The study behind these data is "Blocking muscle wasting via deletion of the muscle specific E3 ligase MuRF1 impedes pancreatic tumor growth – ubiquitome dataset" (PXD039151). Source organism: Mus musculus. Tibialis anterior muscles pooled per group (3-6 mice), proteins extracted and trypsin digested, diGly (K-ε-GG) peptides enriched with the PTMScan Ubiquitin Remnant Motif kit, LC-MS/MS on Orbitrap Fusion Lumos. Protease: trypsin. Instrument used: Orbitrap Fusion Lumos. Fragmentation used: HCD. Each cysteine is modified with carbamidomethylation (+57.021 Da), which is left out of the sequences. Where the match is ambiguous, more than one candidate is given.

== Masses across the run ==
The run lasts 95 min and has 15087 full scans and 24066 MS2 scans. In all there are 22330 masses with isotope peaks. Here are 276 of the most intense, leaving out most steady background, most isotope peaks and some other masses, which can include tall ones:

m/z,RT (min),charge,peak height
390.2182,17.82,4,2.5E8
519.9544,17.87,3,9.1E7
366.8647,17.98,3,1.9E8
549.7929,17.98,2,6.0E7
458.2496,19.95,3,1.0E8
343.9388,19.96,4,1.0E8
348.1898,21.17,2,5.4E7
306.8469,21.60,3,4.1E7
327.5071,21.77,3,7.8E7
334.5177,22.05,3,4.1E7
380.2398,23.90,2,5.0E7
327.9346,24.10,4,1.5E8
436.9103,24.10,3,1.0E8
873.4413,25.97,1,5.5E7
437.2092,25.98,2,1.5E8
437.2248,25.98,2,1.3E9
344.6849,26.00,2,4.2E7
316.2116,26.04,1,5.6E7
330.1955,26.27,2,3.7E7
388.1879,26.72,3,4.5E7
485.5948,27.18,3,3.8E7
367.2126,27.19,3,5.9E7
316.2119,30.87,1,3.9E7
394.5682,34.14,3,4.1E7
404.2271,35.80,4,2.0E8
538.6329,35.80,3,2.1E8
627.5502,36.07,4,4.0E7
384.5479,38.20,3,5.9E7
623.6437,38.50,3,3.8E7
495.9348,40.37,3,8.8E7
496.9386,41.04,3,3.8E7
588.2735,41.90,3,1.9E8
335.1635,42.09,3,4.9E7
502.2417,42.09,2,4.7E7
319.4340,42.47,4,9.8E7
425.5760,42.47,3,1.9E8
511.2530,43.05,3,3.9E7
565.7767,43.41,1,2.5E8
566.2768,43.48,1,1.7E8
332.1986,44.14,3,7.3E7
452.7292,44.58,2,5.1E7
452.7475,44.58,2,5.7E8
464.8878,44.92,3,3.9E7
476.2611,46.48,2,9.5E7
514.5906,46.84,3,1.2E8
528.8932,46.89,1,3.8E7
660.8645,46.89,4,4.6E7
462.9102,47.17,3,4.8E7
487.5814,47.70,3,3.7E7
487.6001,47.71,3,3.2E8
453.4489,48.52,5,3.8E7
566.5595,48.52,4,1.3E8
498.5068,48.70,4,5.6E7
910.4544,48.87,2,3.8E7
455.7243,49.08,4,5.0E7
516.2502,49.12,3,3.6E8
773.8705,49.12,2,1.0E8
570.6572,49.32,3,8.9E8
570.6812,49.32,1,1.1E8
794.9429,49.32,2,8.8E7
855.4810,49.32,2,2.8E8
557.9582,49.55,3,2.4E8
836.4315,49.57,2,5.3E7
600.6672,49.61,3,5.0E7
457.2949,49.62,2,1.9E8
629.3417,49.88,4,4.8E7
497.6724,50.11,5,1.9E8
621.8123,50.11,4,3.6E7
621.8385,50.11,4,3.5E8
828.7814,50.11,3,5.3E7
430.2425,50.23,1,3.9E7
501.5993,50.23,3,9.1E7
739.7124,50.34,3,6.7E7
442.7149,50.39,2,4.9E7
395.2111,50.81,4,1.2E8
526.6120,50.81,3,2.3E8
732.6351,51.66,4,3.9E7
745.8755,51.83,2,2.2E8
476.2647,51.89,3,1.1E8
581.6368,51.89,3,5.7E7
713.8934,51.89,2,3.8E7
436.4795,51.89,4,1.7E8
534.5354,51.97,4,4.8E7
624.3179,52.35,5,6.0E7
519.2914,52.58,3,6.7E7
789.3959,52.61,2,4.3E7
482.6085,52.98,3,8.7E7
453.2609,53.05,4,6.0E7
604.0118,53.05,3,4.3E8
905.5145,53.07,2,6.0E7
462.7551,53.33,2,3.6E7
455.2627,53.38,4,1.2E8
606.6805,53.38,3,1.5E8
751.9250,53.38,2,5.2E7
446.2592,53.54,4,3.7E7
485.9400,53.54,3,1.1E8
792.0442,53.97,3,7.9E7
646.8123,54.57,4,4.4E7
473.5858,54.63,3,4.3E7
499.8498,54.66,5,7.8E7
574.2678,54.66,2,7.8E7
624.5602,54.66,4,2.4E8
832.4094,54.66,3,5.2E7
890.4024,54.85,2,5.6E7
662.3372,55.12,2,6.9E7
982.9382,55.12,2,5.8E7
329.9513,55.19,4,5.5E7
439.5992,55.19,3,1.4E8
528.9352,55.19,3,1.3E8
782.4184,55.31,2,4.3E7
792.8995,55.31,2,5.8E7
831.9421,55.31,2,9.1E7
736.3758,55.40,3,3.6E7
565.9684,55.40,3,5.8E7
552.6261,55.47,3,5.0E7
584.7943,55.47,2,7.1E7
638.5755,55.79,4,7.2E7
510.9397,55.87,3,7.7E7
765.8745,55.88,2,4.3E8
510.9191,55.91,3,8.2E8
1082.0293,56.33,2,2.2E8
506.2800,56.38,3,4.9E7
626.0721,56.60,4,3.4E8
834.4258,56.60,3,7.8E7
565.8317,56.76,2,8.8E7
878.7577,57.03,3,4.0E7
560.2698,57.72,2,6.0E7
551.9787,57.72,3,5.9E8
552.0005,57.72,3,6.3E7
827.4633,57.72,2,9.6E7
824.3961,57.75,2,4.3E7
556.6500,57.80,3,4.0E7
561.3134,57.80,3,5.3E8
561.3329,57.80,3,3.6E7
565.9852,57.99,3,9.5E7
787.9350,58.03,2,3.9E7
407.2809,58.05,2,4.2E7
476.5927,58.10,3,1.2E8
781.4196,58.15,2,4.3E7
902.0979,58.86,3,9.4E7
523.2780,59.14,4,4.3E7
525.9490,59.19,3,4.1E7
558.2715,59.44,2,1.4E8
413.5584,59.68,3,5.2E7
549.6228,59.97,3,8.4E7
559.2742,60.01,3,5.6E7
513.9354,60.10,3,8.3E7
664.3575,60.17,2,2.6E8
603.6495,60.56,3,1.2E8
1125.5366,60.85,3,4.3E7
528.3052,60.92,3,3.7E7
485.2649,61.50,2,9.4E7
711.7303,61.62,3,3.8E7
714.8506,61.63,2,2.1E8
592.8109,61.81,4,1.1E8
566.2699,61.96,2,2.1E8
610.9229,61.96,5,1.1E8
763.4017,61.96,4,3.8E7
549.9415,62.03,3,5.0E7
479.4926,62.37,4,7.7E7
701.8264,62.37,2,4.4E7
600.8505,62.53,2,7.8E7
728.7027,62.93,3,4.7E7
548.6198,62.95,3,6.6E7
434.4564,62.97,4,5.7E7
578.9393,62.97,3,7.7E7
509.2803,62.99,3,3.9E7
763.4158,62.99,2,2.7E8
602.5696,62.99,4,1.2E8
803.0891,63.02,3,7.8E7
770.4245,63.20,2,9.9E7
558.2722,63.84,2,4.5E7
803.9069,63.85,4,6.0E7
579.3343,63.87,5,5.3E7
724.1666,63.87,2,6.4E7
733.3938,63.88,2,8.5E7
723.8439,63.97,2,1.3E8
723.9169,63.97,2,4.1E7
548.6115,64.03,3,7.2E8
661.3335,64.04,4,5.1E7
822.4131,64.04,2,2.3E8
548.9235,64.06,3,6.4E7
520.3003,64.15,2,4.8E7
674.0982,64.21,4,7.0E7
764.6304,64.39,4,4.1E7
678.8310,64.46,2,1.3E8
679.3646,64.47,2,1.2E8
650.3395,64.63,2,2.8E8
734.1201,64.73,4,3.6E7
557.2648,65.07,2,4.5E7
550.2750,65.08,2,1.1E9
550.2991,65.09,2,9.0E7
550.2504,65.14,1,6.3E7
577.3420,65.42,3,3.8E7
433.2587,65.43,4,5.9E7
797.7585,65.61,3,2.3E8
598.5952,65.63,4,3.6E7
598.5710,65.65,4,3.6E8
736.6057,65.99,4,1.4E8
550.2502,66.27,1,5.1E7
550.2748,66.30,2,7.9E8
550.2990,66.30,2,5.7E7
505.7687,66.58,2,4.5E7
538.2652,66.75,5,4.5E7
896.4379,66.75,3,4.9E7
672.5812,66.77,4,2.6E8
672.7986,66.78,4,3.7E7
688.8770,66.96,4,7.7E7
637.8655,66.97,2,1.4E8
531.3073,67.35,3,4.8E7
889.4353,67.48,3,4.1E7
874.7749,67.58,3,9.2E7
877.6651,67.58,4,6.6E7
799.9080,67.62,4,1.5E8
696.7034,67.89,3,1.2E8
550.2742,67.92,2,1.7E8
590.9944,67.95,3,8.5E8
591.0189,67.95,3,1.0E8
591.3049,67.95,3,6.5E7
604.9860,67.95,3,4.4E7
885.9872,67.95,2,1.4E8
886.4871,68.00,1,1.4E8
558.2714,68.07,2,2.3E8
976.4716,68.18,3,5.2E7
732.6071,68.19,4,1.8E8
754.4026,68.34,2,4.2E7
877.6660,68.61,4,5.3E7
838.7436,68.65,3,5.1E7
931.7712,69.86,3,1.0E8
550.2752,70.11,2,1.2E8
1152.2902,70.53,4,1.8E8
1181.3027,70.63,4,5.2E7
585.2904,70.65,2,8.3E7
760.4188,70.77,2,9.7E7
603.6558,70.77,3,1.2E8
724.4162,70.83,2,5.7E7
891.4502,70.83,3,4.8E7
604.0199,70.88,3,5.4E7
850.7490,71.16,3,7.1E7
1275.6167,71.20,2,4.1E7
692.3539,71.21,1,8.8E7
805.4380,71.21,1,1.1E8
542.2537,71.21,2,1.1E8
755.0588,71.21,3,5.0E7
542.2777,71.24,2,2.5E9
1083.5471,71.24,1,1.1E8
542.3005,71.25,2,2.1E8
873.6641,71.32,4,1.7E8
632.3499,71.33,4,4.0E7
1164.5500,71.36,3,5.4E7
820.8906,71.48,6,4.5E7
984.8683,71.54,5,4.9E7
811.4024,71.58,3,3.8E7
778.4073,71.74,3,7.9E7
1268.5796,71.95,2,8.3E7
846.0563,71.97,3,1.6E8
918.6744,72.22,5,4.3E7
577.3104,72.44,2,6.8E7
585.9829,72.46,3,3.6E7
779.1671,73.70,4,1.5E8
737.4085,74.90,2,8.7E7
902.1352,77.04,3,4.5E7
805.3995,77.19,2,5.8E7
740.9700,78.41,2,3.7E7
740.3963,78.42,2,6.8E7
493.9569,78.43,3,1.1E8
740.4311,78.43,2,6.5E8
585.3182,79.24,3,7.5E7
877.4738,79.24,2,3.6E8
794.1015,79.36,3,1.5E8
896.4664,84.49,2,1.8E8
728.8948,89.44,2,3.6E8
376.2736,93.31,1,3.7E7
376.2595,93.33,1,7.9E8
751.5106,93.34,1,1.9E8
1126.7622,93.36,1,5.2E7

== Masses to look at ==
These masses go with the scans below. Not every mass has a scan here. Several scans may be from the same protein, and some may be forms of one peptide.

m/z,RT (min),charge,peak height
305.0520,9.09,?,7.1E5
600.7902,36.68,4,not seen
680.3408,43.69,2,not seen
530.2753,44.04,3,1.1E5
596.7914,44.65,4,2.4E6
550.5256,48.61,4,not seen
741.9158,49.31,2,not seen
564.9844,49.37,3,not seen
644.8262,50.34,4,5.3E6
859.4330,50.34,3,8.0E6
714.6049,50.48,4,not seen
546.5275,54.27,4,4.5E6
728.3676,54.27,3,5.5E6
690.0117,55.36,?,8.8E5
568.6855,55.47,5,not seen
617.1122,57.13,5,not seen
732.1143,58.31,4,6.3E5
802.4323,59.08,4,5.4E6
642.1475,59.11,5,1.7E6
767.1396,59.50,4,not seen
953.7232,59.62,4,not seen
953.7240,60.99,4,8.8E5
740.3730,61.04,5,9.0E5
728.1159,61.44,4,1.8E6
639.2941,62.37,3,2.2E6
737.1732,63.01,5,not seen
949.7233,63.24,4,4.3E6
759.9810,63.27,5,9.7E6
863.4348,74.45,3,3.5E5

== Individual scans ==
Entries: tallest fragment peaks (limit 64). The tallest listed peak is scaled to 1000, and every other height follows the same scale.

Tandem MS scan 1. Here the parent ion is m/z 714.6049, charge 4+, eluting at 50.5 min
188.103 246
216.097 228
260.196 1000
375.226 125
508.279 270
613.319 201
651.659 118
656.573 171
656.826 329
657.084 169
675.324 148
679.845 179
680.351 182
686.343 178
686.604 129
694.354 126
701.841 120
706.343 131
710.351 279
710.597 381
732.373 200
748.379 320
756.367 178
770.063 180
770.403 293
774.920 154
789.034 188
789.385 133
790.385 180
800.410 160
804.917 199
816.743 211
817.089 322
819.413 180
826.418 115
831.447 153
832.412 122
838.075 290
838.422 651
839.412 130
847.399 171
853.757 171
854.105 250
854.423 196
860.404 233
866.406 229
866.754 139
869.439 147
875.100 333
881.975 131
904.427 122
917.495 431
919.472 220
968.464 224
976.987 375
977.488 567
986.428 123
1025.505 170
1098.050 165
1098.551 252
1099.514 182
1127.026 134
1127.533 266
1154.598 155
Fragment annotation: y2 = 260.196; y3 = 375.226; y6 = 675.324; y9²⁺ = 508.279; y12²⁺ = 679.845; y13²⁺ = 748.379; y14²⁺ = 804.917; y16²⁺ = 919.472; y16³⁺ = 613.319; y17²⁺ = 976.987; y17³⁺ = 651.659; y18²⁺ = 1098.050; y18³⁺ = 732.373; y19²⁺ = 1154.598; y19³⁺ = 770.063; y21³⁺ = 838.075; b2 = 216.097; b20³⁺ = 789.385; y17-NH3²⁺ = 968.464; b14-H2O²⁺ = 854.423; a2 = 188.103; prec-NH3⁴⁺ = 710.351; y12²⁺+i = 680.351; prec-NH3⁴⁺+i = 710.597; y19³⁺+i = 770.403; y17²⁺+i = 977.488; y18²⁺+i = 1098.551
Ranking:
1) NTQGM[+15.9949]LK[+114.0429]DTQLHLDDALRGQDDLK, probability 0.99
Protein: Myosin-4 (Myh4, Q5SX39)

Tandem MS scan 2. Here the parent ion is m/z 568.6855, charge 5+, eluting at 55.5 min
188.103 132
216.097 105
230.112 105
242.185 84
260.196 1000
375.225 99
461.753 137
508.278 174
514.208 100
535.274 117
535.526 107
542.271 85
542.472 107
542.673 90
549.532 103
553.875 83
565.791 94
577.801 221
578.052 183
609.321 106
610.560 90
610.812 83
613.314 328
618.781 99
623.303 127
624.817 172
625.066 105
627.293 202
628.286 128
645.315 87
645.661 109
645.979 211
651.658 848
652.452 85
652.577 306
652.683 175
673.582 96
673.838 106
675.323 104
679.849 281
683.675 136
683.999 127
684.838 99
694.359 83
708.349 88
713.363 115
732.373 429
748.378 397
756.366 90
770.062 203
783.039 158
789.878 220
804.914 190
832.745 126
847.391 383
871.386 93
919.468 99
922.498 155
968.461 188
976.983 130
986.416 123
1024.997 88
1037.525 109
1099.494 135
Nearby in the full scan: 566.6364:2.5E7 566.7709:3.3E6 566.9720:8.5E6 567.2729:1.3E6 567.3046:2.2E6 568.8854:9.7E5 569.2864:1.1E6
Compared with scan 1, the neutral mass is about 16.00 Da lighter. Shared peaks include that scan's y13²⁺, y14²⁺, y16²⁺, y16³⁺, y17²⁺, y17³⁺, y18³⁺ and y19³⁺. Shifted by that mass, divided by the ion's charge: scan 1's y21³⁺ to 832.745.
Fragment annotation: y2 = 260.196; y3 = 375.225; y6 = 675.323; y9²⁺ = 508.278; y10²⁺ = 565.791; y11²⁺ = 623.303; y12²⁺ = 679.849; y13²⁺ = 748.378; y14²⁺ = 804.914; y16²⁺ = 919.468; y16³⁺ = 613.314; y17²⁺ = 976.983; y17³⁺ = 651.658; y18³⁺ = 732.373; y19³⁺ = 770.062; y21³⁺ = 832.745; b2 = 216.097; y2-H2O = 242.185; y17-NH3²⁺ = 968.461; b5-H2O = 514.208; b6-H2O = 627.293; a2 = 188.103; internal-TQ = 230.112
Ranking:
1) NTQGMLK[+114.0429]DTQLHLDDALRGQDDLK, probability 0.99
Protein: Myosin-4 (Myh4, Q5SX39)

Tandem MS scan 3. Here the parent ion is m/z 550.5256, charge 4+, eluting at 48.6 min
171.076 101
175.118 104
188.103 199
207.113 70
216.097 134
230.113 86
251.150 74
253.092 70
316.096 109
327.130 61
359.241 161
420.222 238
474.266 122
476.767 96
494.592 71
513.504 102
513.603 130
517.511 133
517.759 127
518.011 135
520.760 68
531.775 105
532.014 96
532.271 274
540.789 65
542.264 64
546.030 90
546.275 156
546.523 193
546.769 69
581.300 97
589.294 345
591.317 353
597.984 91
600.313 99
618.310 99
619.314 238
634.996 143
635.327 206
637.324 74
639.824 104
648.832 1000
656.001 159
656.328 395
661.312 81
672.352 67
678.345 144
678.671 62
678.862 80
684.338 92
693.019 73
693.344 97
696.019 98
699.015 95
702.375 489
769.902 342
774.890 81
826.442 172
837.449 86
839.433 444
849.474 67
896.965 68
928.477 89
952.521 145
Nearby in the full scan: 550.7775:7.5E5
Compared with scan 1, the neutral mass is about 656.32 Da lighter. The peaks in common include that scan's b2. Moved by the same mass, divided by the ion's charge: that scan's y13²⁺ to 420.222 (y7²⁺ here), y14²⁺ to 476.767 (y8²⁺ here), y16²⁺ to 591.317 (y10²⁺ here), y17²⁺ to 648.832 (y11²⁺ here), y18²⁺ to 769.902 (y12²⁺ here).
Fragment annotation: y1 = 175.118; y3 = 359.241; y4 = 474.266; y5 = 589.294; y6 = 702.375; y7 = 839.433; y7²⁺ = 420.222; y8 = 952.521; y8²⁺ = 476.767; y9²⁺ = 540.789; y10²⁺ = 591.317; y11²⁺ = 648.832; y12²⁺ = 769.902; y12³⁺ = 513.603; y13²⁺ = 826.442; y14³⁺ = 600.313; y15²⁺ = 928.477; y15³⁺ = 619.314; b2 = 216.097; y9-NH3²⁺ = 532.271; y11-H2O²⁺ = 639.824; b3-NH3 = 327.130; a2 = 188.103; prec-H2O⁴⁺ = 546.030; prec-NH3⁴⁺ = 546.275; internal-TQ = 230.113; internal-LH = 251.150; prec-NH3⁴⁺+i = 546.523; prec-NH3⁴⁺+2i = 546.769
Ranking:
1) NTQGM[+15.9949]LK[+114.0429]DTQLHLDDALR, probability 0.99
Protein: Myosin-4 (Myh4, Q5SX39)

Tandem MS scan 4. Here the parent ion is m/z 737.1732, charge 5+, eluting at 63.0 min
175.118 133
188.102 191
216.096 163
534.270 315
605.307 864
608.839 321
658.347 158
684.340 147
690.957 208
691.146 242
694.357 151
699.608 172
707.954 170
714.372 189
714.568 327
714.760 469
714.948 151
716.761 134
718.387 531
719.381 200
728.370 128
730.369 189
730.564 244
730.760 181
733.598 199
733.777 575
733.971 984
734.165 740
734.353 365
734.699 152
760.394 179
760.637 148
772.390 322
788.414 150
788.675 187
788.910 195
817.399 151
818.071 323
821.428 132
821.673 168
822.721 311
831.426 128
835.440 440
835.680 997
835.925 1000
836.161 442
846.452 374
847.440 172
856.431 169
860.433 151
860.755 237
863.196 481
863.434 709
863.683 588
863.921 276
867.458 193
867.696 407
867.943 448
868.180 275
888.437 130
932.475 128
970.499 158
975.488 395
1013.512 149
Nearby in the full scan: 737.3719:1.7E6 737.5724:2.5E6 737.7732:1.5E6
Fragment annotation: y1 = 175.118; y4 = 534.270; y5 = 605.307; y6 = 718.387; y7 = 846.452; y8 = 975.488; y10²⁺ = 608.839; y19³⁺ = 734.699; y20³⁺ = 772.390; y21³⁺ = 818.071; y25³⁺ = 970.499; b2 = 216.096; b8 = 888.437; b12²⁺ = 684.340; b22³⁺ = 822.721; b23³⁺ = 860.433; a2 = 188.102; prec-NH3⁵⁺ = 733.777; prec-NH3⁵⁺+i = 733.971; prec-NH3⁵⁺+2i = 734.165
Ranking:
1) NTQGMLKDTQLHLDDALRGQDDLKEQLAMVER, probability 0.90
Protein: Myosin-4 (Myh4, Q5SX39)

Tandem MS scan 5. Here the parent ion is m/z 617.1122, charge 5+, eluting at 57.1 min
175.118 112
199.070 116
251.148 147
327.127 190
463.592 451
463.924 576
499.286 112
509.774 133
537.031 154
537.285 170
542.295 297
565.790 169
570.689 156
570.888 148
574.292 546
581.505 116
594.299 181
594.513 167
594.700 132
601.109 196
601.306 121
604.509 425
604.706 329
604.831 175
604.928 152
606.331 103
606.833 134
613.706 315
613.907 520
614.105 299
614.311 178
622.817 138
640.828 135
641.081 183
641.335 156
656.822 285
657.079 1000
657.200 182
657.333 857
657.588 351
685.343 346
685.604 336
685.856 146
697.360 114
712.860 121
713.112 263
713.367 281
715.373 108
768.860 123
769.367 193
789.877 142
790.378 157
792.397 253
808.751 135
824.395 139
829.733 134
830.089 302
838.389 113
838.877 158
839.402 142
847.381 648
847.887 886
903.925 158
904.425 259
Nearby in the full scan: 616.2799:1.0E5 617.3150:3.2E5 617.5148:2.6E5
Fragment annotation: y1 = 175.118; y8²⁺ = 509.774; y9²⁺ = 574.292; y11³⁺ = 463.592; y18³⁺ = 715.373; b14²⁺ = 789.877; b15²⁺ = 847.381; b16²⁺ = 903.925; y4-NH3 = 542.295; y9-NH3²⁺ = 565.790; b2-H2O = 199.070; b3-H2O = 327.127; b15-H2O²⁺ = 838.389; b15-NH3²⁺ = 838.877; prec-NH3⁵⁺ = 613.706; internal-LKEQ = 499.286; y11³⁺+i = 463.924; prec-NH3⁵⁺+i = 613.907; prec-NH3⁵⁺+2i = 614.105; prec-NH3⁵⁺+3i = 614.311; b14²⁺+i = 790.378; b15²⁺+i = 847.887; b16²⁺+i = 904.425
Ranking:
1) DTQLHLDDALRGQDDLKEQLAM[+15.9949]VERR, probability 0.90
Protein: Myosin-4 (Myh4, Q5SX39)

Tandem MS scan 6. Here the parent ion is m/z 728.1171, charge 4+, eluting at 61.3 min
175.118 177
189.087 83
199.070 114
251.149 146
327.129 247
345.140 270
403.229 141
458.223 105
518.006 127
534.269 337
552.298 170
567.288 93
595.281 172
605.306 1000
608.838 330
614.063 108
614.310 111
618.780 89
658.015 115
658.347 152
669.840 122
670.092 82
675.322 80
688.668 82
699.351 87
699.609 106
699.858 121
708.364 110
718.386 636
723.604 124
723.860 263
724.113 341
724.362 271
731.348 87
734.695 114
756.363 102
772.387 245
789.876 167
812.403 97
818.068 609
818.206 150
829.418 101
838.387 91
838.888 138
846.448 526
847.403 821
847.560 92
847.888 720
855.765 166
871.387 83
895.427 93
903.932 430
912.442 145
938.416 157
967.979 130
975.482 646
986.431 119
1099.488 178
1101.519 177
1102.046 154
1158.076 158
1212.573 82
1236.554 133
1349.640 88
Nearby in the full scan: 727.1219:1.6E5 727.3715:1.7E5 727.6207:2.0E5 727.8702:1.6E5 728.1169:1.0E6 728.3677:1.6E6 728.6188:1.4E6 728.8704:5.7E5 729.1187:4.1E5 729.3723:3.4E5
Relative to scan 4, the neutral mass is about 772.39 Da lighter. Recurring here: scan 4's y5, y6, y7, y8, y10²⁺, y19³⁺, y20³⁺ and y21³⁺.
Fragment annotation: y1 = 175.118; y3 = 403.229; y4 = 534.269; y5 = 605.306; y6 = 718.386; y7 = 846.448; y8 = 975.482; y9²⁺ = 552.298; y10²⁺ = 608.838; y12²⁺ = 723.860; y17³⁺ = 658.015; y19³⁺ = 734.695; y20²⁺ = 1158.076; y20³⁺ = 772.387; y21³⁺ = 818.068; y22³⁺ = 855.765; b3 = 345.140; b4 = 458.223; b5 = 595.281; b6 = 708.364; b8 = 938.416; b14²⁺ = 789.876; b16²⁺ = 903.932; b17²⁺ = 967.979; b18³⁺ = 688.668; b19³⁺ = 731.348; b24³⁺ = 912.442; y7-NH3 = 829.418; b2-H2O = 199.070; b3-H2O = 327.129; b15-H2O²⁺ = 838.387; b16-NH3²⁺ = 895.427; a2 = 189.087; a5 = 567.288; prec-H2O⁴⁺ = 723.604; internal-LH = 251.149; y17³⁺+i = 658.347; y12²⁺+i = 724.362; b15-H2O²⁺+i = 838.888
Ranking:
1) DTQLHLDDALRGQDDLKEQLAMVER, probability 0.99
Protein: Myosin-4 (Myh4, Q5SX39)

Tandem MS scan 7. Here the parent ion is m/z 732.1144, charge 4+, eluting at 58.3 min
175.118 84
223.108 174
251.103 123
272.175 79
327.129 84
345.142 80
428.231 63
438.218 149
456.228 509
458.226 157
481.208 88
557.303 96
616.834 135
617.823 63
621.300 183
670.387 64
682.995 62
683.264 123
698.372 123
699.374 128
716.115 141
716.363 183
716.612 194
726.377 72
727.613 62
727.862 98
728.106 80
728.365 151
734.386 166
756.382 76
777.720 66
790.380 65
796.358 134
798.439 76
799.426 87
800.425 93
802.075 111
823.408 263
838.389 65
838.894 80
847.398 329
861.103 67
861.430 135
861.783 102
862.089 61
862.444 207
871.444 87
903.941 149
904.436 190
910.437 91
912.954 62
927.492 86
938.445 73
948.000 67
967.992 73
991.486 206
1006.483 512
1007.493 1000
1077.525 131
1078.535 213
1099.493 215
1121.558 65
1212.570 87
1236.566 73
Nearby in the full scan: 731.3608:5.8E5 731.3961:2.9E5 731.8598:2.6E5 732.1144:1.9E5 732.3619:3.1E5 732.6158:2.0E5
Relative to scan 6, this peptide measures about 15.99 Da heavier. Shared peaks include scan 6's b3, b4, b16²⁺, b17²⁺ and y1. Shifted by that mass, divided by the ion's charge: scan 6's y5 to 621.300, y6 to 734.386, y7 to 862.444, y8 to 991.486, y10²⁺ to 616.834.
Fragment annotation: y1 = 175.118; y5 = 621.300; y6 = 734.386; y7 = 862.444; y8 = 991.486; y10²⁺ = 616.834; y20³⁺ = 777.720; y22³⁺ = 861.103; b3 = 345.142; b4 = 458.226; b7 = 823.408; b15²⁺ = 847.398; b16²⁺ = 903.941; b17²⁺ = 967.992; y5-CH4SO = 557.303; y6-CH4SO = 670.387; y6-H2O = 716.363; y8-CH4SO = 927.492; b3-H2O = 327.129; b15-H2O²⁺ = 838.389; b15-NH3²⁺ = 838.894; prec-CH4SO⁴⁺ = 716.115; prec-H2O⁴⁺ = 727.613; prec-NH3⁴⁺ = 727.862; prec-NH3⁴⁺+i = 728.106; y22³⁺+i = 861.430; b16²⁺+i = 904.436
Ranking:
1) DTQLHLDDALRGQDDLKEQLAM[+15.9949]VER, probability 0.90
Protein: Myosin-4 (Myh4, Q5SX39)

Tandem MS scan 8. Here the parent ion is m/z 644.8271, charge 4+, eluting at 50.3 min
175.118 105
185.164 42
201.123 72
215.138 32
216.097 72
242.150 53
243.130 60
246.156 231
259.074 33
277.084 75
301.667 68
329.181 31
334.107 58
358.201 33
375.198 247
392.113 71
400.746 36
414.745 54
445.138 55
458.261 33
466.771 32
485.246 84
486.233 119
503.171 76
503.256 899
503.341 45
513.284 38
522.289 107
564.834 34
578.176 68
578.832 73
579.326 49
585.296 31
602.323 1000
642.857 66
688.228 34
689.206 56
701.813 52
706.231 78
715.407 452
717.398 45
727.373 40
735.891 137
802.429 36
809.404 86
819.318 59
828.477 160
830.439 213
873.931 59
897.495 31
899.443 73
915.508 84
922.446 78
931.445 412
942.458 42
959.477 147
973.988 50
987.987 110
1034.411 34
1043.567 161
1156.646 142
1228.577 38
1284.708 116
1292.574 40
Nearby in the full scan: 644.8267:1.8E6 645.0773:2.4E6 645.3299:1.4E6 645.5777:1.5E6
Fragment annotation: y1 = 175.118; y2 = 246.156; y3 = 375.198; y4 = 503.256; y5 = 602.323; y5²⁺ = 301.667; y7 = 830.439; y8 = 959.477; y11 = 1292.574; b6 = 715.407; b6²⁺ = 358.201; b7 = 828.477; b7²⁺ = 414.745; b8 = 915.508; b8²⁺ = 458.261; b9 = 1043.567; b9²⁺ = 522.289; b10 = 1156.646; b10²⁺ = 578.832; b11 = 1284.708; b11²⁺ = 642.857; b13²⁺ = 735.891; b14²⁺ = 809.404; b15²⁺ = 873.931; b16²⁺ = 931.445; b17²⁺ = 987.987; y4-H2O = 485.246; y4-NH3 = 486.233; y4-H2O²⁺ = 243.130; y5-NH3 = 585.296; y8-NH3 = 942.458; y11-CH4SO = 1228.577; y12-H2O²⁺ = 701.813; b8-H2O = 897.495; b9-H2O²⁺ = 513.284; b13-NH3²⁺ = 727.373; b16-H2O²⁺ = 922.446; internal-IS = 201.123; internal-SQ = 216.097; internal-QI = 242.150; internal-EM[+15.9949]-H2O = 259.074; internal-EM[+15.9949] = 277.084; internal-ISQ = 329.181; internal-GEM[+15.9949] = 334.107; internal-M[+15.9949]ED = 392.113
Ranking:
1) KKLETDISQIQGEM[+15.9949]EDIVQEAR, probability 0.99
Protein: Myosin-4 (Myh4, Q5SX39) (or a close relative)

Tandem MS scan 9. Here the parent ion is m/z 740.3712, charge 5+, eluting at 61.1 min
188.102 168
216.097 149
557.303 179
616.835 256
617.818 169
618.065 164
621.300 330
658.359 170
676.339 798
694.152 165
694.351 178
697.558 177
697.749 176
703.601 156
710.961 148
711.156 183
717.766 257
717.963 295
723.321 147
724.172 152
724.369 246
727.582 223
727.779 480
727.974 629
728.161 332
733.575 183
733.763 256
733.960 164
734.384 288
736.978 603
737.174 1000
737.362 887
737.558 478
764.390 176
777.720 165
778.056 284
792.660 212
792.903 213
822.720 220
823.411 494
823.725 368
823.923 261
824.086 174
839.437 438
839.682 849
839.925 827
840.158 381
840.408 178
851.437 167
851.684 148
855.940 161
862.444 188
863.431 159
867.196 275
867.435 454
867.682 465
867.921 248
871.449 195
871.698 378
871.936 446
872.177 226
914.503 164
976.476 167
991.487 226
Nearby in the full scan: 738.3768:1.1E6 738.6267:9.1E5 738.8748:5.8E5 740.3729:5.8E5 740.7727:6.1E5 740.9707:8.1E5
Relative to scan 4, this peptide measures about 15.99 Da heavier. Recurring here: that scan's b2 and b22³⁺. Moved by the same mass, divided by the ion's charge: that scan's y5 to 621.300, y6 to 734.384, y7 to 862.444, y8 to 991.487, y10²⁺ to 616.835.
Fragment annotation: y5 = 621.300; y6 = 734.384; y7 = 862.444; y8 = 991.487; y10²⁺ = 616.835; y20³⁺ = 777.720; y21³⁺ = 823.411; b2 = 216.097; b22³⁺ = 822.720; y5-CH4SO = 557.303; a2 = 188.102; y20³⁺+i = 778.056
Ranking:
1) NTQGMLKDTQLHLDDALRGQDDLKEQLAM[+15.9949]VER, probability 0.90
Protein: Myosin-4 (Myh4, Q5SX39)

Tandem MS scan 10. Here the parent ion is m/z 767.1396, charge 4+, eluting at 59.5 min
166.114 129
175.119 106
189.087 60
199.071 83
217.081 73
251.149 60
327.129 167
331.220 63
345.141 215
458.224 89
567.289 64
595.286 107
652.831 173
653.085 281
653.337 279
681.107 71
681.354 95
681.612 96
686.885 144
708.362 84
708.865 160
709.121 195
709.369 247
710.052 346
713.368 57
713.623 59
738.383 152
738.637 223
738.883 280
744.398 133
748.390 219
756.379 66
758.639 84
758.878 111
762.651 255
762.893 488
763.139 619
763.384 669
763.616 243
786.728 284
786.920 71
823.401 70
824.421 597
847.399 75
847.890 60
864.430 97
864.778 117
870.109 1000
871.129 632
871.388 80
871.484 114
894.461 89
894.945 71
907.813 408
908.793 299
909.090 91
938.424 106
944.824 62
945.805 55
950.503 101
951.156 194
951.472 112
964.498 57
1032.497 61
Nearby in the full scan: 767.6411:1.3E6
Against scan 5, this peptide measures about 16.00 Da lighter. Recurring here: scan 5's b15²⁺ and y1. Shifted by that mass, divided by the ion's charge: that scan's y18³⁺ to 710.052.
Fragment annotation: y1 = 175.119; y2 = 331.220; y2²⁺ = 166.114; y11²⁺ = 686.885; y12²⁺ = 744.398; y15²⁺ = 894.461; y18³⁺ = 710.052; y19³⁺ = 748.390; y20³⁺ = 786.728; y21³⁺ = 824.421; y22³⁺ = 870.109; y23³⁺ = 907.813; y23⁴⁺ = 681.107; y24³⁺ = 950.503; y25⁴⁺ = 738.383; b2 = 217.081; b3 = 345.141; b4 = 458.224; b5 = 595.286; b6 = 708.362; b7 = 823.401; b8 = 938.424; b15²⁺ = 847.399; b18²⁺ = 1032.497; b25³⁺ = 964.498; b2-H2O = 199.071; b3-H2O = 327.129; b16-H2O²⁺ = 894.945; a2 = 189.087; a5 = 567.289; prec-H2O⁴⁺ = 762.651; prec-NH3⁴⁺ = 762.893; internal-LH = 251.149; y23⁴⁺+i = 681.354; y25⁴⁺+i = 738.637; y25⁴⁺+2i = 738.883; prec-NH3⁴⁺+i = 763.139; prec-NH3⁴⁺+2i = 763.384
Ranking:
1) DTQLHLDDALRGQDDLKEQLAMVERR, probability 0.99
Protein: Myosin-4 (Myh4, Q5SX39)

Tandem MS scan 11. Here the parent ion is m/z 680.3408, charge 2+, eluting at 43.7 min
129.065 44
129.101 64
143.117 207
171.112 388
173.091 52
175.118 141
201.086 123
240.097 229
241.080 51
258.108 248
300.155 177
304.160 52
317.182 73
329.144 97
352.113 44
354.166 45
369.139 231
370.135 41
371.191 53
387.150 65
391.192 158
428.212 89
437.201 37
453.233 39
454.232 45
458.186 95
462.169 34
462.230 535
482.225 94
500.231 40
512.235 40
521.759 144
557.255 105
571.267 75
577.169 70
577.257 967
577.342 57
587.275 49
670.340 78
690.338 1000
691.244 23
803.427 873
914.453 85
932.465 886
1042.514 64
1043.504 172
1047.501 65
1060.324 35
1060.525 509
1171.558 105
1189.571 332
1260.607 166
Fragment annotation: y1 = 175.118; y2 = 304.160; y3 = 391.192; y4 = 462.230; y5 = 577.257; y6 = 690.338; y7 = 803.427; y8 = 932.465; y9 = 1060.525; y10 = 1189.571; y11 = 1260.607; b2 = 171.112; b3 = 300.155; b4 = 428.212; b5 = 557.255; b6 = 670.340; y8-H2O = 914.453; y9-H2O = 1042.514; y9-NH3 = 1043.504; y9-H2O²⁺ = 521.759; y10-H2O = 1171.558; a2 = 143.117; internal-AE-CO = 173.091; internal-AE = 201.086; internal-EQ-H2O = 240.097; internal-EQ = 258.108; internal-AEQ = 329.144; internal-EQE-H2O = 369.139; internal-QEL = 371.191; internal-EQE = 387.150; internal-AEQE = 458.186; internal-EQEL = 500.231
Ranking:
1) VAEQELLDASER, probability 0.99
Protein: Myosin-4 (Myh4, Q5SX39)

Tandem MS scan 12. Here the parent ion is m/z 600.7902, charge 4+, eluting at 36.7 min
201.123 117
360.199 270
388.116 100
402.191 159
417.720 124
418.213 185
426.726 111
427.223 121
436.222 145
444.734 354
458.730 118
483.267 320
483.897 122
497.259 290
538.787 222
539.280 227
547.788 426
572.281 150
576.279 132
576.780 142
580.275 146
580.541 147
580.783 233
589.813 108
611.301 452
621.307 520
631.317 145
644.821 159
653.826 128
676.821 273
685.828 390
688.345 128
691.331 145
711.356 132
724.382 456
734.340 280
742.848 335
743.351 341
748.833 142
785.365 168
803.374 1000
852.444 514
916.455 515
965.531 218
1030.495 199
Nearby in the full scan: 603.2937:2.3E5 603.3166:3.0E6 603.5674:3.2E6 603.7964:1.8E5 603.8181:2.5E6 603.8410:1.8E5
Fragment annotation: y3 = 360.199; y4 = 497.259; y5 = 611.301; y6 = 724.382; y7 = 852.444; y7²⁺ = 426.726; y8 = 965.531; y8²⁺ = 483.267; y9²⁺ = 547.788; y10²⁺ = 621.307; y11²⁺ = 685.828; y12²⁺ = 742.848; b4 = 631.317; b5 = 688.345; b6 = 803.374; b6²⁺ = 402.191; b7 = 916.455; b7²⁺ = 458.730; b8 = 1030.495; b9²⁺ = 580.275; y7-NH3²⁺ = 418.213; y9-H2O²⁺ = 538.787; y9-NH3²⁺ = 539.280; y11-CH4SO²⁺ = 653.826; y11-H2O²⁺ = 676.821; y12-NH3²⁺ = 734.340; b6-H2O = 785.365; y12²⁺+i = 743.351
Ranking:
1) KK[+114.0429]MEGDLNEM[+15.9949]EIQLNHANR, probability 0.65
2) K[+114.0429]KMEGDLNEM[+15.9949]EIQLNHANR, probability 0.30
Protein: Myosin-4 (Myh4, Q5SX39) (or a close relative)

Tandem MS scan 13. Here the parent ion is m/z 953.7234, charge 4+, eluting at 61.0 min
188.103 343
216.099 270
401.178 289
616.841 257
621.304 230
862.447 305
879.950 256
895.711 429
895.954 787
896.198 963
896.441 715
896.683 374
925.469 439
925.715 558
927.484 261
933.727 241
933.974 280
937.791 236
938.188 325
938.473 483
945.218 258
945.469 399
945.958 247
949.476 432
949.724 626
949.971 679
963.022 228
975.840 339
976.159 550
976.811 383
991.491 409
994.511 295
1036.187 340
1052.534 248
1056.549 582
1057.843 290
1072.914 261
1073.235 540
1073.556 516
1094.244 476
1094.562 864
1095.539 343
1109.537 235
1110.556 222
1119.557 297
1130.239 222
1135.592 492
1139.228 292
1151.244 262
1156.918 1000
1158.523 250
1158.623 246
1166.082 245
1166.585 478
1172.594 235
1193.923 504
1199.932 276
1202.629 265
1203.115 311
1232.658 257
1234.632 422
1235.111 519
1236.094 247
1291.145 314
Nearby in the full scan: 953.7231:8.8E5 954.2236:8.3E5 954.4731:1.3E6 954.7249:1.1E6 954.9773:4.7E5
Compared with scan 9, this peptide measures about 114.04 Da heavier. Recurring here: that scan's b2, y5, y7, y8 and y10²⁺.
Fragment annotation: y5 = 621.304; y7 = 862.447; y8 = 991.491; y10 = 1232.658; y10²⁺ = 616.841; y17²⁺ = 994.511; y19²⁺ = 1109.537; y20²⁺ = 1166.082; y21²⁺ = 1234.632; y22²⁺ = 1291.145; y26³⁺ = 1056.549; y27³⁺ = 1094.244; y29³⁺ = 1156.918; b2 = 216.099; b4 = 401.178; b20-H2O²⁺ = 1166.585; a2 = 188.103; prec-NH3⁴⁺ = 949.476; prec-NH3⁴⁺+i = 949.724; prec-NH3⁴⁺+2i = 949.971
Ranking:
1) NTQGMLK[+114.0429]DTQLHLDDALRGQDDLKEQLAM[+15.9949]VER, probability 0.90
Protein: Myosin-4 (Myh4, Q5SX39)

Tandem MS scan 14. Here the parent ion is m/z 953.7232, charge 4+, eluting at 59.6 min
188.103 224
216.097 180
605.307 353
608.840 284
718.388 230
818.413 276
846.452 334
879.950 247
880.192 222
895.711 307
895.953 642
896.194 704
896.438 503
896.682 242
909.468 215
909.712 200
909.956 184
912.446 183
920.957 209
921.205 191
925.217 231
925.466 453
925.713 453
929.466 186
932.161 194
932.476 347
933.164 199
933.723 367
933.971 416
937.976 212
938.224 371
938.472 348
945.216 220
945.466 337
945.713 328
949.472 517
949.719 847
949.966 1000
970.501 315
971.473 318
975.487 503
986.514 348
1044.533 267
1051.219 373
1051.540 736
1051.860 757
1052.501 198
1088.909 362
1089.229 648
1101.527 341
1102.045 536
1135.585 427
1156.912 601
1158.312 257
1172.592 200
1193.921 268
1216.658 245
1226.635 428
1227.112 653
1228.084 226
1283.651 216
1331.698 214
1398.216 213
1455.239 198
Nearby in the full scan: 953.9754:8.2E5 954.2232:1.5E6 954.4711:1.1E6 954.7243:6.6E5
Compared with scan 1, this peptide measures about 956.47 Da heavier. The peaks in common include that scan's b2. Shifted by that mass, divided by the ion's charge: that scan's y2 to 1216.658 (y10 here), y3 to 1331.698 (y11 here), y9²⁺ to 986.514 (y17²⁺ here), y13²⁺ to 1226.635 (y21²⁺ here), y16³⁺ to 932.161 (y24³⁺ here).
Fragment annotation: y5 = 605.307; y6 = 718.388; y7 = 846.452; y8 = 975.487; y10 = 1216.658; y10²⁺ = 608.840; y11 = 1331.698; y17²⁺ = 986.514; y19²⁺ = 1101.527; y21²⁺ = 1226.635; y24³⁺ = 932.161; y25²⁺ = 1455.239; y25³⁺ = 970.501; y26³⁺ = 1051.219; y27³⁺ = 1088.909; y29³⁺ = 1156.912; y31⁴⁺ = 925.217; b2 = 216.097; a2 = 188.103; prec-NH3⁴⁺ = 949.472; y31⁴⁺+i = 925.466; y31⁴⁺+2i = 925.713; prec-NH3⁴⁺+i = 949.719; prec-NH3⁴⁺+2i = 949.966
Ranking:
1) NTQGM[+15.9949]LK[+114.0429]DTQLHLDDALRGQDDLKEQLAMVER, probability 0.90
Protein: Myosin-4 (Myh4, Q5SX39)

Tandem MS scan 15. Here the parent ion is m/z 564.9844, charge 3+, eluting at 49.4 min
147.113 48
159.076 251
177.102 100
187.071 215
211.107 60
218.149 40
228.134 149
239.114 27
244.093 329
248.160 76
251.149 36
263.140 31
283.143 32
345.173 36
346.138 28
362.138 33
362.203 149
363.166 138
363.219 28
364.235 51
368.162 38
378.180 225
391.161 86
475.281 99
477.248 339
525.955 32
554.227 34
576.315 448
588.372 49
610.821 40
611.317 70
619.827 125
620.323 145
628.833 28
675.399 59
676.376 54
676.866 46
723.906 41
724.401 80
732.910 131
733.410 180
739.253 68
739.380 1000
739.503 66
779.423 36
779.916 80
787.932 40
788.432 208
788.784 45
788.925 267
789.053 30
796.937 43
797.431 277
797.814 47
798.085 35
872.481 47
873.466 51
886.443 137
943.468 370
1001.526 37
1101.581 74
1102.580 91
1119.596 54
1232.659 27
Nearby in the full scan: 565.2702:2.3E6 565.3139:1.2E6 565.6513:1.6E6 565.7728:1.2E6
Fragment annotation: no assignments
Ranking: unassigned

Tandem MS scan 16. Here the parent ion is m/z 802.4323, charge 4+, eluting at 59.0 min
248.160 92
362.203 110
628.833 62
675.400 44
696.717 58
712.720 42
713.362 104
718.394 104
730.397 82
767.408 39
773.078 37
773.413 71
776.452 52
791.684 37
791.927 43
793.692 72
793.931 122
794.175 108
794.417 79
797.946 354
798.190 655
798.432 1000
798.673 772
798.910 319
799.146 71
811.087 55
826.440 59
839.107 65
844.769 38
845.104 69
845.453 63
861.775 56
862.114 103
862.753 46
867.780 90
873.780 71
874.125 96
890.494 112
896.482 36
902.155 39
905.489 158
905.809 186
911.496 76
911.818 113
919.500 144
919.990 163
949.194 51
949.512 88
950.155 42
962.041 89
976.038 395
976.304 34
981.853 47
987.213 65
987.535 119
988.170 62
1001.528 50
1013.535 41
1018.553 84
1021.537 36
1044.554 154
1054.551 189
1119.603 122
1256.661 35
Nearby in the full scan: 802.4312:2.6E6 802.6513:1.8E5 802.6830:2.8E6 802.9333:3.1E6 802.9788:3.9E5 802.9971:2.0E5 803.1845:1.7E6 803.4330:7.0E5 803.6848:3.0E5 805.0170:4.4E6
Fragment annotation: y2 = 248.160; y3 = 362.203; y6 = 675.400; y7 = 776.452; y8 = 890.494; y9 = 1018.553; y10 = 1119.603; y11 = 1256.661; y11²⁺ = 628.833; y19³⁺ = 718.394; y21³⁺ = 794.417; b6 = 713.362; b7 = 826.440; b9 = 1054.551; b14²⁺ = 798.910; b16²⁺ = 919.500; b17²⁺ = 976.038; b18²⁺ = 1044.554; b18³⁺ = 696.717; b19³⁺ = 730.397; b20³⁺ = 773.078; b21³⁺ = 811.087; b22³⁺ = 844.769; b23³⁺ = 873.780; b24³⁺ = 911.496; b25³⁺ = 949.194; y9-NH3 = 1001.528; prec-H2O⁴⁺ = 797.946; prec-NH3⁴⁺ = 798.190; b20³⁺+i = 773.413; b22³⁺+i = 845.104
Ranking:
1) RVAEQELLDASERVQLLHTQNTSLINTK, probability 0.99
Protein: Myosin-4 (Myh4, Q5SX39)

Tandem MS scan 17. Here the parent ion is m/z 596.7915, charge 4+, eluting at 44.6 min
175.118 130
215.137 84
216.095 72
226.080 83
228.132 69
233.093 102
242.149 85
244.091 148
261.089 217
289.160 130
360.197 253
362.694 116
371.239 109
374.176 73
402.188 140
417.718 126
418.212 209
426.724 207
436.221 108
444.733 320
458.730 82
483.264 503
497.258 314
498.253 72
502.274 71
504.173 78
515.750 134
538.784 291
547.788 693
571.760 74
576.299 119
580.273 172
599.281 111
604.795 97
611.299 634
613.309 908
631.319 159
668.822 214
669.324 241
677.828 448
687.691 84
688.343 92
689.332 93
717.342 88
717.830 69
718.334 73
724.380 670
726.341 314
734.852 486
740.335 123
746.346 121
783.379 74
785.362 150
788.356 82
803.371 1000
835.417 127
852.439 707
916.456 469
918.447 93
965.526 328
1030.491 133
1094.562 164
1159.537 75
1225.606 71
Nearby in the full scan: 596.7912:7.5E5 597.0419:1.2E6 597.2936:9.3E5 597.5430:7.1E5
Fragment annotation: y1 = 175.118; y2 = 289.160; y3 = 360.197; y4 = 497.258; y5 = 611.299; y6 = 724.380; y6²⁺ = 362.694; y7 = 852.439; y7²⁺ = 426.724; y8 = 965.526; y8²⁺ = 483.264; y9 = 1094.562; y9²⁺ = 547.788; y10 = 1225.606; y10²⁺ = 613.309; y11²⁺ = 677.828; y12²⁺ = 734.852; b2 = 371.239; b3 = 502.274; b4 = 631.319; b5 = 688.343; b6 = 803.371; b6²⁺ = 402.188; b7 = 916.456; b7²⁺ = 458.730; b8 = 1030.491; b8²⁺ = 515.750; b9 = 1159.537; b9²⁺ = 580.273; y7-NH3 = 835.417; y7-NH3²⁺ = 418.212; y9-H2O²⁺ = 538.784; y10-NH3²⁺ = 604.795; y11-H2O²⁺ = 668.822; y11-NH3²⁺ = 669.324; y12-NH3²⁺ = 726.341; b6-H2O = 785.362; b9-NH3²⁺ = 571.760; internal-NE-CO = 216.095; internal-NE-H2O = 226.080; internal-LN = 228.132; internal-ME-CO = 233.093; internal-IQ = 242.149; internal-NE = 244.091; internal-ME = 261.089; internal-NEME = 504.173
Ranking:
1) KK[+114.0429]MEGDLNEMEIQLNHANR, probability 0.65
2) K[+114.0429]KMEGDLNEMEIQLNHANR, probability 0.30
Protein: Myosin-4 (Myh4, Q5SX39) (or a close relative)

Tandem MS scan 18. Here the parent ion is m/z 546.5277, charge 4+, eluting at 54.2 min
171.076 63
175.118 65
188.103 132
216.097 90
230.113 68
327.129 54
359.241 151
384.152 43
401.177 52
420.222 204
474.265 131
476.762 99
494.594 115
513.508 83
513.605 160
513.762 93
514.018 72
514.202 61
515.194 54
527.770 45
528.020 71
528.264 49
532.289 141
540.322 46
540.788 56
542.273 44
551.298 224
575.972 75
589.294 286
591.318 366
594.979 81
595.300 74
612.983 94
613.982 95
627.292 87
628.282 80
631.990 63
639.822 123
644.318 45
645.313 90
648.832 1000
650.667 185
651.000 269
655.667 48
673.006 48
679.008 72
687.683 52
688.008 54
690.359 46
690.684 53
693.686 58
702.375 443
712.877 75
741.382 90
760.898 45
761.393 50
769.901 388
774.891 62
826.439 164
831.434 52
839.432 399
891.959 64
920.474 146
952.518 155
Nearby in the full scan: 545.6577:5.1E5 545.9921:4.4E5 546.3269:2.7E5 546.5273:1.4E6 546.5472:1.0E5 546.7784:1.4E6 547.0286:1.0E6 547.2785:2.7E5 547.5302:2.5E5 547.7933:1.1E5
Against scan 3, the neutral mass is about 15.99 Da lighter. Recurring here: scan 3's y8, y8²⁺, y9²⁺, y10²⁺, y11²⁺, y12²⁺, y12³⁺ and y13²⁺. Shifted by that mass, divided by the ion's charge: scan 3's y14³⁺ to 594.979, y15²⁺ to 920.474, y15³⁺ to 613.982.
Fragment annotation: y1 = 175.118; y3 = 359.241; y4 = 474.265; y5 = 589.294; y6 = 702.375; y7 = 839.432; y7²⁺ = 420.222; y8 = 952.518; y8²⁺ = 476.762; y9²⁺ = 540.788; y10²⁺ = 591.318; y11²⁺ = 648.832; y12²⁺ = 769.901; y12³⁺ = 513.605; y13²⁺ = 826.439; y13³⁺ = 551.298; y14²⁺ = 891.959; y14³⁺ = 594.979; y15²⁺ = 920.474; y15³⁺ = 613.982; y17³⁺ = 690.359; b2 = 216.097; b4 = 401.177; b6 = 645.313; y9-NH3²⁺ = 532.289; y11-H2O²⁺ = 639.822; y12-H2O²⁺ = 760.898; y12-NH3²⁺ = 761.393; b3-NH3 = 327.129; b4-NH3 = 384.152; b5-H2O = 514.202; b5-NH3 = 515.194; b6-H2O = 627.292; b6-NH3 = 628.282; a2 = 188.103; prec-NH3⁴⁺ = 542.273; internal-TQ = 230.113
Ranking:
1) NTQGMLK[+114.0429]DTQLHLDDALR, probability 0.99
Protein: Myosin-4 (Myh4, Q5SX39)

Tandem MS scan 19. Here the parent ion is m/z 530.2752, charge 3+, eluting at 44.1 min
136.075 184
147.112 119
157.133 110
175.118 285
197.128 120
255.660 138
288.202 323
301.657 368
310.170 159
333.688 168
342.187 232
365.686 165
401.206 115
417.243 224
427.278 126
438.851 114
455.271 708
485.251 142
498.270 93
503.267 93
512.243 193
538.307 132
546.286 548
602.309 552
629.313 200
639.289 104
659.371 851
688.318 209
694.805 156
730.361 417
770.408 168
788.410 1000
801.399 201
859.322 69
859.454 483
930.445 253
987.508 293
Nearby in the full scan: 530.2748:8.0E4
Fragment annotation: y1 = 175.118; y2 = 288.202; y3 = 417.243; y4 = 546.286; y5 = 659.371; y6 = 788.410; y7 = 859.454; y8 = 987.508; b3 = 342.187; b4 = 455.271; b5 = 602.309; b5²⁺ = 301.657; b6 = 730.361; b6²⁺ = 365.686; b7 = 801.399; b7²⁺ = 401.206; b8 = 930.445; y6-H2O = 770.408; y8-H2O²⁺ = 485.251; b5-CH4SO = 538.307; a4 = 427.278
Ranking:
1) RANLM[+15.9949]QAEIEELR, probability 0.99
Protein: Myosin-4 (Myh4, Q5SX39)

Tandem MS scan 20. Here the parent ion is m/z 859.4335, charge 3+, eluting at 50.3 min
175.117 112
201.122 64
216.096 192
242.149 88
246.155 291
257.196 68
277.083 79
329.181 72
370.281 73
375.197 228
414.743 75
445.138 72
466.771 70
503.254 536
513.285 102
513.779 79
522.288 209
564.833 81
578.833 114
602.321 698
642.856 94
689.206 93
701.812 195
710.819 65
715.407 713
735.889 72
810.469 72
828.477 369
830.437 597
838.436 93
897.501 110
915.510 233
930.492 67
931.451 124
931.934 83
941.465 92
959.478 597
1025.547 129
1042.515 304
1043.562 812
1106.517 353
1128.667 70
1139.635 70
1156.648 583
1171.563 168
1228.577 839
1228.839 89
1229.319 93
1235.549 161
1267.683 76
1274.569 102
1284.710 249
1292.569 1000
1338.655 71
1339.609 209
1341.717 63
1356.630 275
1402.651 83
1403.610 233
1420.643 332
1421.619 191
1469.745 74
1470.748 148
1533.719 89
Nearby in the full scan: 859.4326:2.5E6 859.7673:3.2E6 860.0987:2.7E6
Same neutral mass as scan 8, at another charge and at about the same time. The peaks in common include scan 8's y1, y2, y3, y4, y5, y7, y8 and y11.
Fragment annotation: y1 = 175.117; y2 = 246.155; y3 = 375.197; y4 = 503.254; y5 = 602.321; y7 = 830.437; y8 = 959.478; y9 = 1106.517; y10 = 1235.549; y11 = 1292.569; y12 = 1420.643; y12²⁺ = 710.819; y13 = 1533.719; b2 = 257.196; b3 = 370.281; b6 = 715.407; b7 = 828.477; b7²⁺ = 414.743; b8 = 915.510; b9 = 1043.562; b9²⁺ = 522.288; b10 = 1156.648; b10²⁺ = 578.833; b11 = 1284.710; b11²⁺ = 642.856; b12 = 1341.717; b13²⁺ = 735.889; b16²⁺ = 931.451; y8-H2O = 941.465; y9-CH4SO = 1042.515; y11-CH4SO = 1228.577; y11-H2O = 1274.569; y12-CH4SO = 1356.630; y12-NH3 = 1403.610; y12-H2O²⁺ = 701.812; b7-H2O = 810.469; b8-H2O = 897.501; b9-H2O = 1025.547; b9-H2O²⁺ = 513.285; b9-NH3²⁺ = 513.779; b10-NH3 = 1139.635; b11-NH3 = 1267.683; internal-IS = 201.122; internal-SQ = 216.096; internal-QI = 242.149; internal-EM[+15.9949] = 277.083; internal-ISQ = 329.181
Ranking:
1) KKLETDISQIQGEM[+15.9949]EDIVQEAR, probability 0.99
Protein: Myosin-4 (Myh4, Q5SX39) (or a close relative)

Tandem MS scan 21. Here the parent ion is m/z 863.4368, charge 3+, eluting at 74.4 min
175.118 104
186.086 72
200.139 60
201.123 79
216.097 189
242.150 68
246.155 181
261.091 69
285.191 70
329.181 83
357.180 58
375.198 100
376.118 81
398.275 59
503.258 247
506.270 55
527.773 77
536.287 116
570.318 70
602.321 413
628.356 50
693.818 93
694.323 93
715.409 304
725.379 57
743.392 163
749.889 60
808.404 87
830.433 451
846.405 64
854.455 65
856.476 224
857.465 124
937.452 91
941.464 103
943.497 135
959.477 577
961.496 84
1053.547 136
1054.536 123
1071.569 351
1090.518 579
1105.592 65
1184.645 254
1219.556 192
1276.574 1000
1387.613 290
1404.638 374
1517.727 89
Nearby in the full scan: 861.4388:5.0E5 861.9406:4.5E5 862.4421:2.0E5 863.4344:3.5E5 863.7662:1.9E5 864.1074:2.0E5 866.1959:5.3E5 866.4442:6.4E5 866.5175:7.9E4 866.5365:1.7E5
Fragment annotation: y1 = 175.118; y2 = 246.155; y3 = 375.198; y4 = 503.258; y5 = 602.321; y6 = 715.409; y7 = 830.433; y8 = 959.477; y9 = 1090.518; y10 = 1219.556; y11 = 1276.574; y12 = 1404.638; y13 = 1517.727; b2 = 285.191; b3 = 398.275; b6 = 743.392; b7 = 856.476; b8 = 943.497; b9 = 1071.569; b9²⁺ = 536.287; b10 = 1184.645; b13²⁺ = 749.889; b16²⁺ = 937.452; y8-H2O = 941.464; y12-NH3 = 1387.613; y12-H2O²⁺ = 693.818; b6-H2O = 725.379; b9-H2O = 1053.547; b9-NH3 = 1054.536; b9-NH3²⁺ = 527.773; internal-QG = 186.086; internal-IS = 201.123; internal-SQ = 216.097; internal-QI = 242.150; internal-EM = 261.091; internal-ISQ = 329.181; internal-MED = 376.118; y12-H2O²⁺+i = 694.323
Ranking:
1) KK[+27.9949]LETDISQIQGEMEDIVQEAR, probability 0.45
2) [+27.9949]-KKLETDISQIQGEMEDIVQEAR, probability 0.40
3) K[+27.9949]KLETDISQIQGEMEDIVQEAR, probability 0.05
Protein: Myosin-4 (Myh4, Q5SX39) (or a close relative)

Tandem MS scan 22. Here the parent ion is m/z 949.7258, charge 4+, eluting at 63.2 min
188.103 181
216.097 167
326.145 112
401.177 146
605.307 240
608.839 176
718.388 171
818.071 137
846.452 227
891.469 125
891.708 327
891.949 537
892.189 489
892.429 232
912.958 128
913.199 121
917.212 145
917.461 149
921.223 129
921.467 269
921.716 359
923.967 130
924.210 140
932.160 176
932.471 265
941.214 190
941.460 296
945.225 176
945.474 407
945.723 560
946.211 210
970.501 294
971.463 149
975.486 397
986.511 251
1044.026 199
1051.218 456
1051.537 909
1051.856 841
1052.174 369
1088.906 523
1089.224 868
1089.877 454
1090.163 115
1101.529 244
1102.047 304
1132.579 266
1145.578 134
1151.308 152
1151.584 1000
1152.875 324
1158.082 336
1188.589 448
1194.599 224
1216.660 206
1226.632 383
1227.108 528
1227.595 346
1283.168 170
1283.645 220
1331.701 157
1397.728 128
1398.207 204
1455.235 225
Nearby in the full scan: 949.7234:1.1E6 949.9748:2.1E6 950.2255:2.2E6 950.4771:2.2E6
Compared with scan 14, this peptide measures about 15.99 Da lighter. Recurring here: scan 14's y17²⁺, y19²⁺, y21²⁺, y24³⁺, y25²⁺, y25³⁺, y26³⁺ and y27³⁺. Moved by the same mass, divided by the ion's charge: scan 14's y29³⁺ to 1151.584.
Fragment annotation: y5 = 605.307; y6 = 718.388; y7 = 846.452; y8 = 975.486; y10 = 1216.660; y10²⁺ = 608.839; y11 = 1331.701; y17²⁺ = 986.511; y18²⁺ = 1044.026; y19²⁺ = 1101.529; y20²⁺ = 1158.082; y21²⁺ = 1226.632; y21³⁺ = 818.071; y22²⁺ = 1283.168; y24²⁺ = 1397.728; y24³⁺ = 932.160; y25²⁺ = 1455.235; y25³⁺ = 970.501; y26³⁺ = 1051.218; y27³⁺ = 1088.906; y28³⁺ = 1132.579; y29³⁺ = 1151.584; b2 = 216.097; b4 = 401.177; b3-H2O = 326.145; a2 = 188.103; prec-H2O⁴⁺ = 945.225; prec-NH3⁴⁺ = 945.474; prec-NH3⁴⁺+i = 945.723
Ranking:
1) NTQGMLK[+114.0429]DTQLHLDDALRGQDDLKEQLAMVER, probability 0.99
Protein: Myosin-4 (Myh4, Q5SX39)

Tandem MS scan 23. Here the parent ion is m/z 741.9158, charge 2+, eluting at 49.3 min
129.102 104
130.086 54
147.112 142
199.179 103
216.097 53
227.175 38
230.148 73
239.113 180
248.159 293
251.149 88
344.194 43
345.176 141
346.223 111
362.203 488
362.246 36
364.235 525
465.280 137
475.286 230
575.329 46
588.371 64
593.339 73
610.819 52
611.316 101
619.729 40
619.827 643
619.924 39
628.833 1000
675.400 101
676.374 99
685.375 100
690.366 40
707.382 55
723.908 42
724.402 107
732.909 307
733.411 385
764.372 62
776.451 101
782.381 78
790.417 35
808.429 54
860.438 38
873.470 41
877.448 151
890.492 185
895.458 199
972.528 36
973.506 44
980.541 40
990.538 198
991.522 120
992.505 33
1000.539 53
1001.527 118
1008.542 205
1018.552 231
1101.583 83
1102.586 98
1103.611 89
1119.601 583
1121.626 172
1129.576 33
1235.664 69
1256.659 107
Against scan 16, the neutral mass is about 1723.88 Da lighter. The peaks in common include that scan's y3, y6, y7, y8, y9, y10, y11 and y11²⁺.
Fragment annotation: y1 = 147.112; y2 = 248.159; y3 = 362.203; y4 = 475.286; y5 = 588.371; y6 = 675.400; y7 = 776.451; y8 = 890.492; y9 = 1018.552; y10 = 1119.601; y11 = 1256.659; y11²⁺ = 628.833; y12²⁺ = 685.375; b2 = 227.175; b3 = 364.235; b4 = 465.280; b5 = 593.339; b6 = 707.382; b7 = 808.429; b8 = 895.458; b9 = 1008.542; b10 = 1121.626; b11 = 1235.664; y1-H2O = 129.102; y1-NH3 = 130.086; y2-H2O = 230.148; y3-H2O = 344.194; y3-NH3 = 345.176; y8-NH3 = 873.470; y9-H2O = 1000.539; y9-NH3 = 1001.527; y10-H2O = 1101.583; y11-H2O²⁺ = 619.827; y12-H2O²⁺ = 676.374; b3-H2O = 346.223; b5-H2O = 575.329; b7-H2O = 790.417; b8-H2O = 877.448; b9-H2O = 990.538; b9-NH3 = 991.522; b10-H2O = 1103.611; a2 = 199.179; prec-H2O²⁺ = 732.909; prec-NH3²⁺ = 733.411; internal-NT = 216.097; internal-HT = 239.113; internal-LH = 251.149; y10-H2O+i = 1102.586
Ranking:
1) LLHTQNTSLINTK, probability 0.99
Protein: Myosin-4 (Myh4, Q5SX39) (or a close relative)

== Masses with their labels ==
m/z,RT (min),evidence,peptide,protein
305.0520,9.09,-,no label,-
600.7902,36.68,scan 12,KK[+114.0429]MEGDLNEM[+15.9949]EIQLNHANR (site uncertain),Myh4 (or a close relative)
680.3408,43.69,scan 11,VAEQELLDASER,Myh4
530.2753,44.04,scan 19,RANLM[+15.9949]QAEIEELR,Myh4
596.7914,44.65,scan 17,KK[+114.0429]MEGDLNEMEIQLNHANR (site uncertain),Myh4 (or a close relative)
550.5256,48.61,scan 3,NTQGM[+15.9949]LK[+114.0429]DTQLHLDDALR,Myh4
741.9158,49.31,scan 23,LLHTQNTSLINTK,Myh4 (or a close relative)
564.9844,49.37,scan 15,no label,-
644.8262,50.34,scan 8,KKLETDISQIQGEM[+15.9949]EDIVQEAR,Myh4 (or a close relative)
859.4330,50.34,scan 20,KKLETDISQIQGEM[+15.9949]EDIVQEAR,Myh4 (or a close relative)
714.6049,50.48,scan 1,NTQGM[+15.9949]LK[+114.0429]DTQLHLDDALRGQDDLK,Myh4
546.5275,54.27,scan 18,NTQGMLK[+114.0429]DTQLHLDDALR,Myh4
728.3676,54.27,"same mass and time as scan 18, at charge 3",NTQGMLK[+114.0429]DTQLHLDDALR,Myh4
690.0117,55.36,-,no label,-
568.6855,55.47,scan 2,NTQGMLK[+114.0429]DTQLHLDDALRGQDDLK,Myh4
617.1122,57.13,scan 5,DTQLHLDDALRGQDDLKEQLAM[+15.9949]VERR,Myh4
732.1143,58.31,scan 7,DTQLHLDDALRGQDDLKEQLAM[+15.9949]VER,Myh4
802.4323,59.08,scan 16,RVAEQELLDASERVQLLHTQNTSLINTK,Myh4
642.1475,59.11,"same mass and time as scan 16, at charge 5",RVAEQELLDASERVQLLHTQNTSLINTK,Myh4
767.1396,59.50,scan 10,DTQLHLDDALRGQDDLKEQLAMVERR,Myh4
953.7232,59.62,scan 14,NTQGM[+15.9949]LK[+114.0429]DTQLHLDDALRGQDDLKEQLAMVER,Myh4
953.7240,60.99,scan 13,NTQGMLK[+114.0429]DTQLHLDDALRGQDDLKEQLAM[+15.9949]VER,Myh4
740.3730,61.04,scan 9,NTQGMLKDTQLHLDDALRGQDDLKEQLAM[+15.9949]VER,Myh4
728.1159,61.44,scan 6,DTQLHLDDALRGQDDLKEQLAMVER,Myh4
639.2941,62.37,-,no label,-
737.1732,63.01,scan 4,NTQGMLKDTQLHLDDALRGQDDLKEQLAMVER,Myh4
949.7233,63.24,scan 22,NTQGMLK[+114.0429]DTQLHLDDALRGQDDLKEQLAMVER,Myh4
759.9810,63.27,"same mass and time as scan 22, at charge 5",NTQGMLK[+114.0429]DTQLHLDDALRGQDDLKEQLAMVER,Myh4
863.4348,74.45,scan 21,KK[+27.9949]LETDISQIQGEMEDIVQEAR (site uncertain),Myh4 (or a close relative)

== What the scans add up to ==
- Scans 1, 2, 3, 4, 5, 6, 7, 8, 9, 10, 11, 12, 13, 14, 16, 17, 18, 19, 20, 21, 22 and 23: 11 peptides of Myosin-4 (Myh4, Q5SX39). These scans cover residues 1620-1638, 1649-1693 and 1704-1753 of its 1939 residues. 3 of the peptides could also come from a close relative.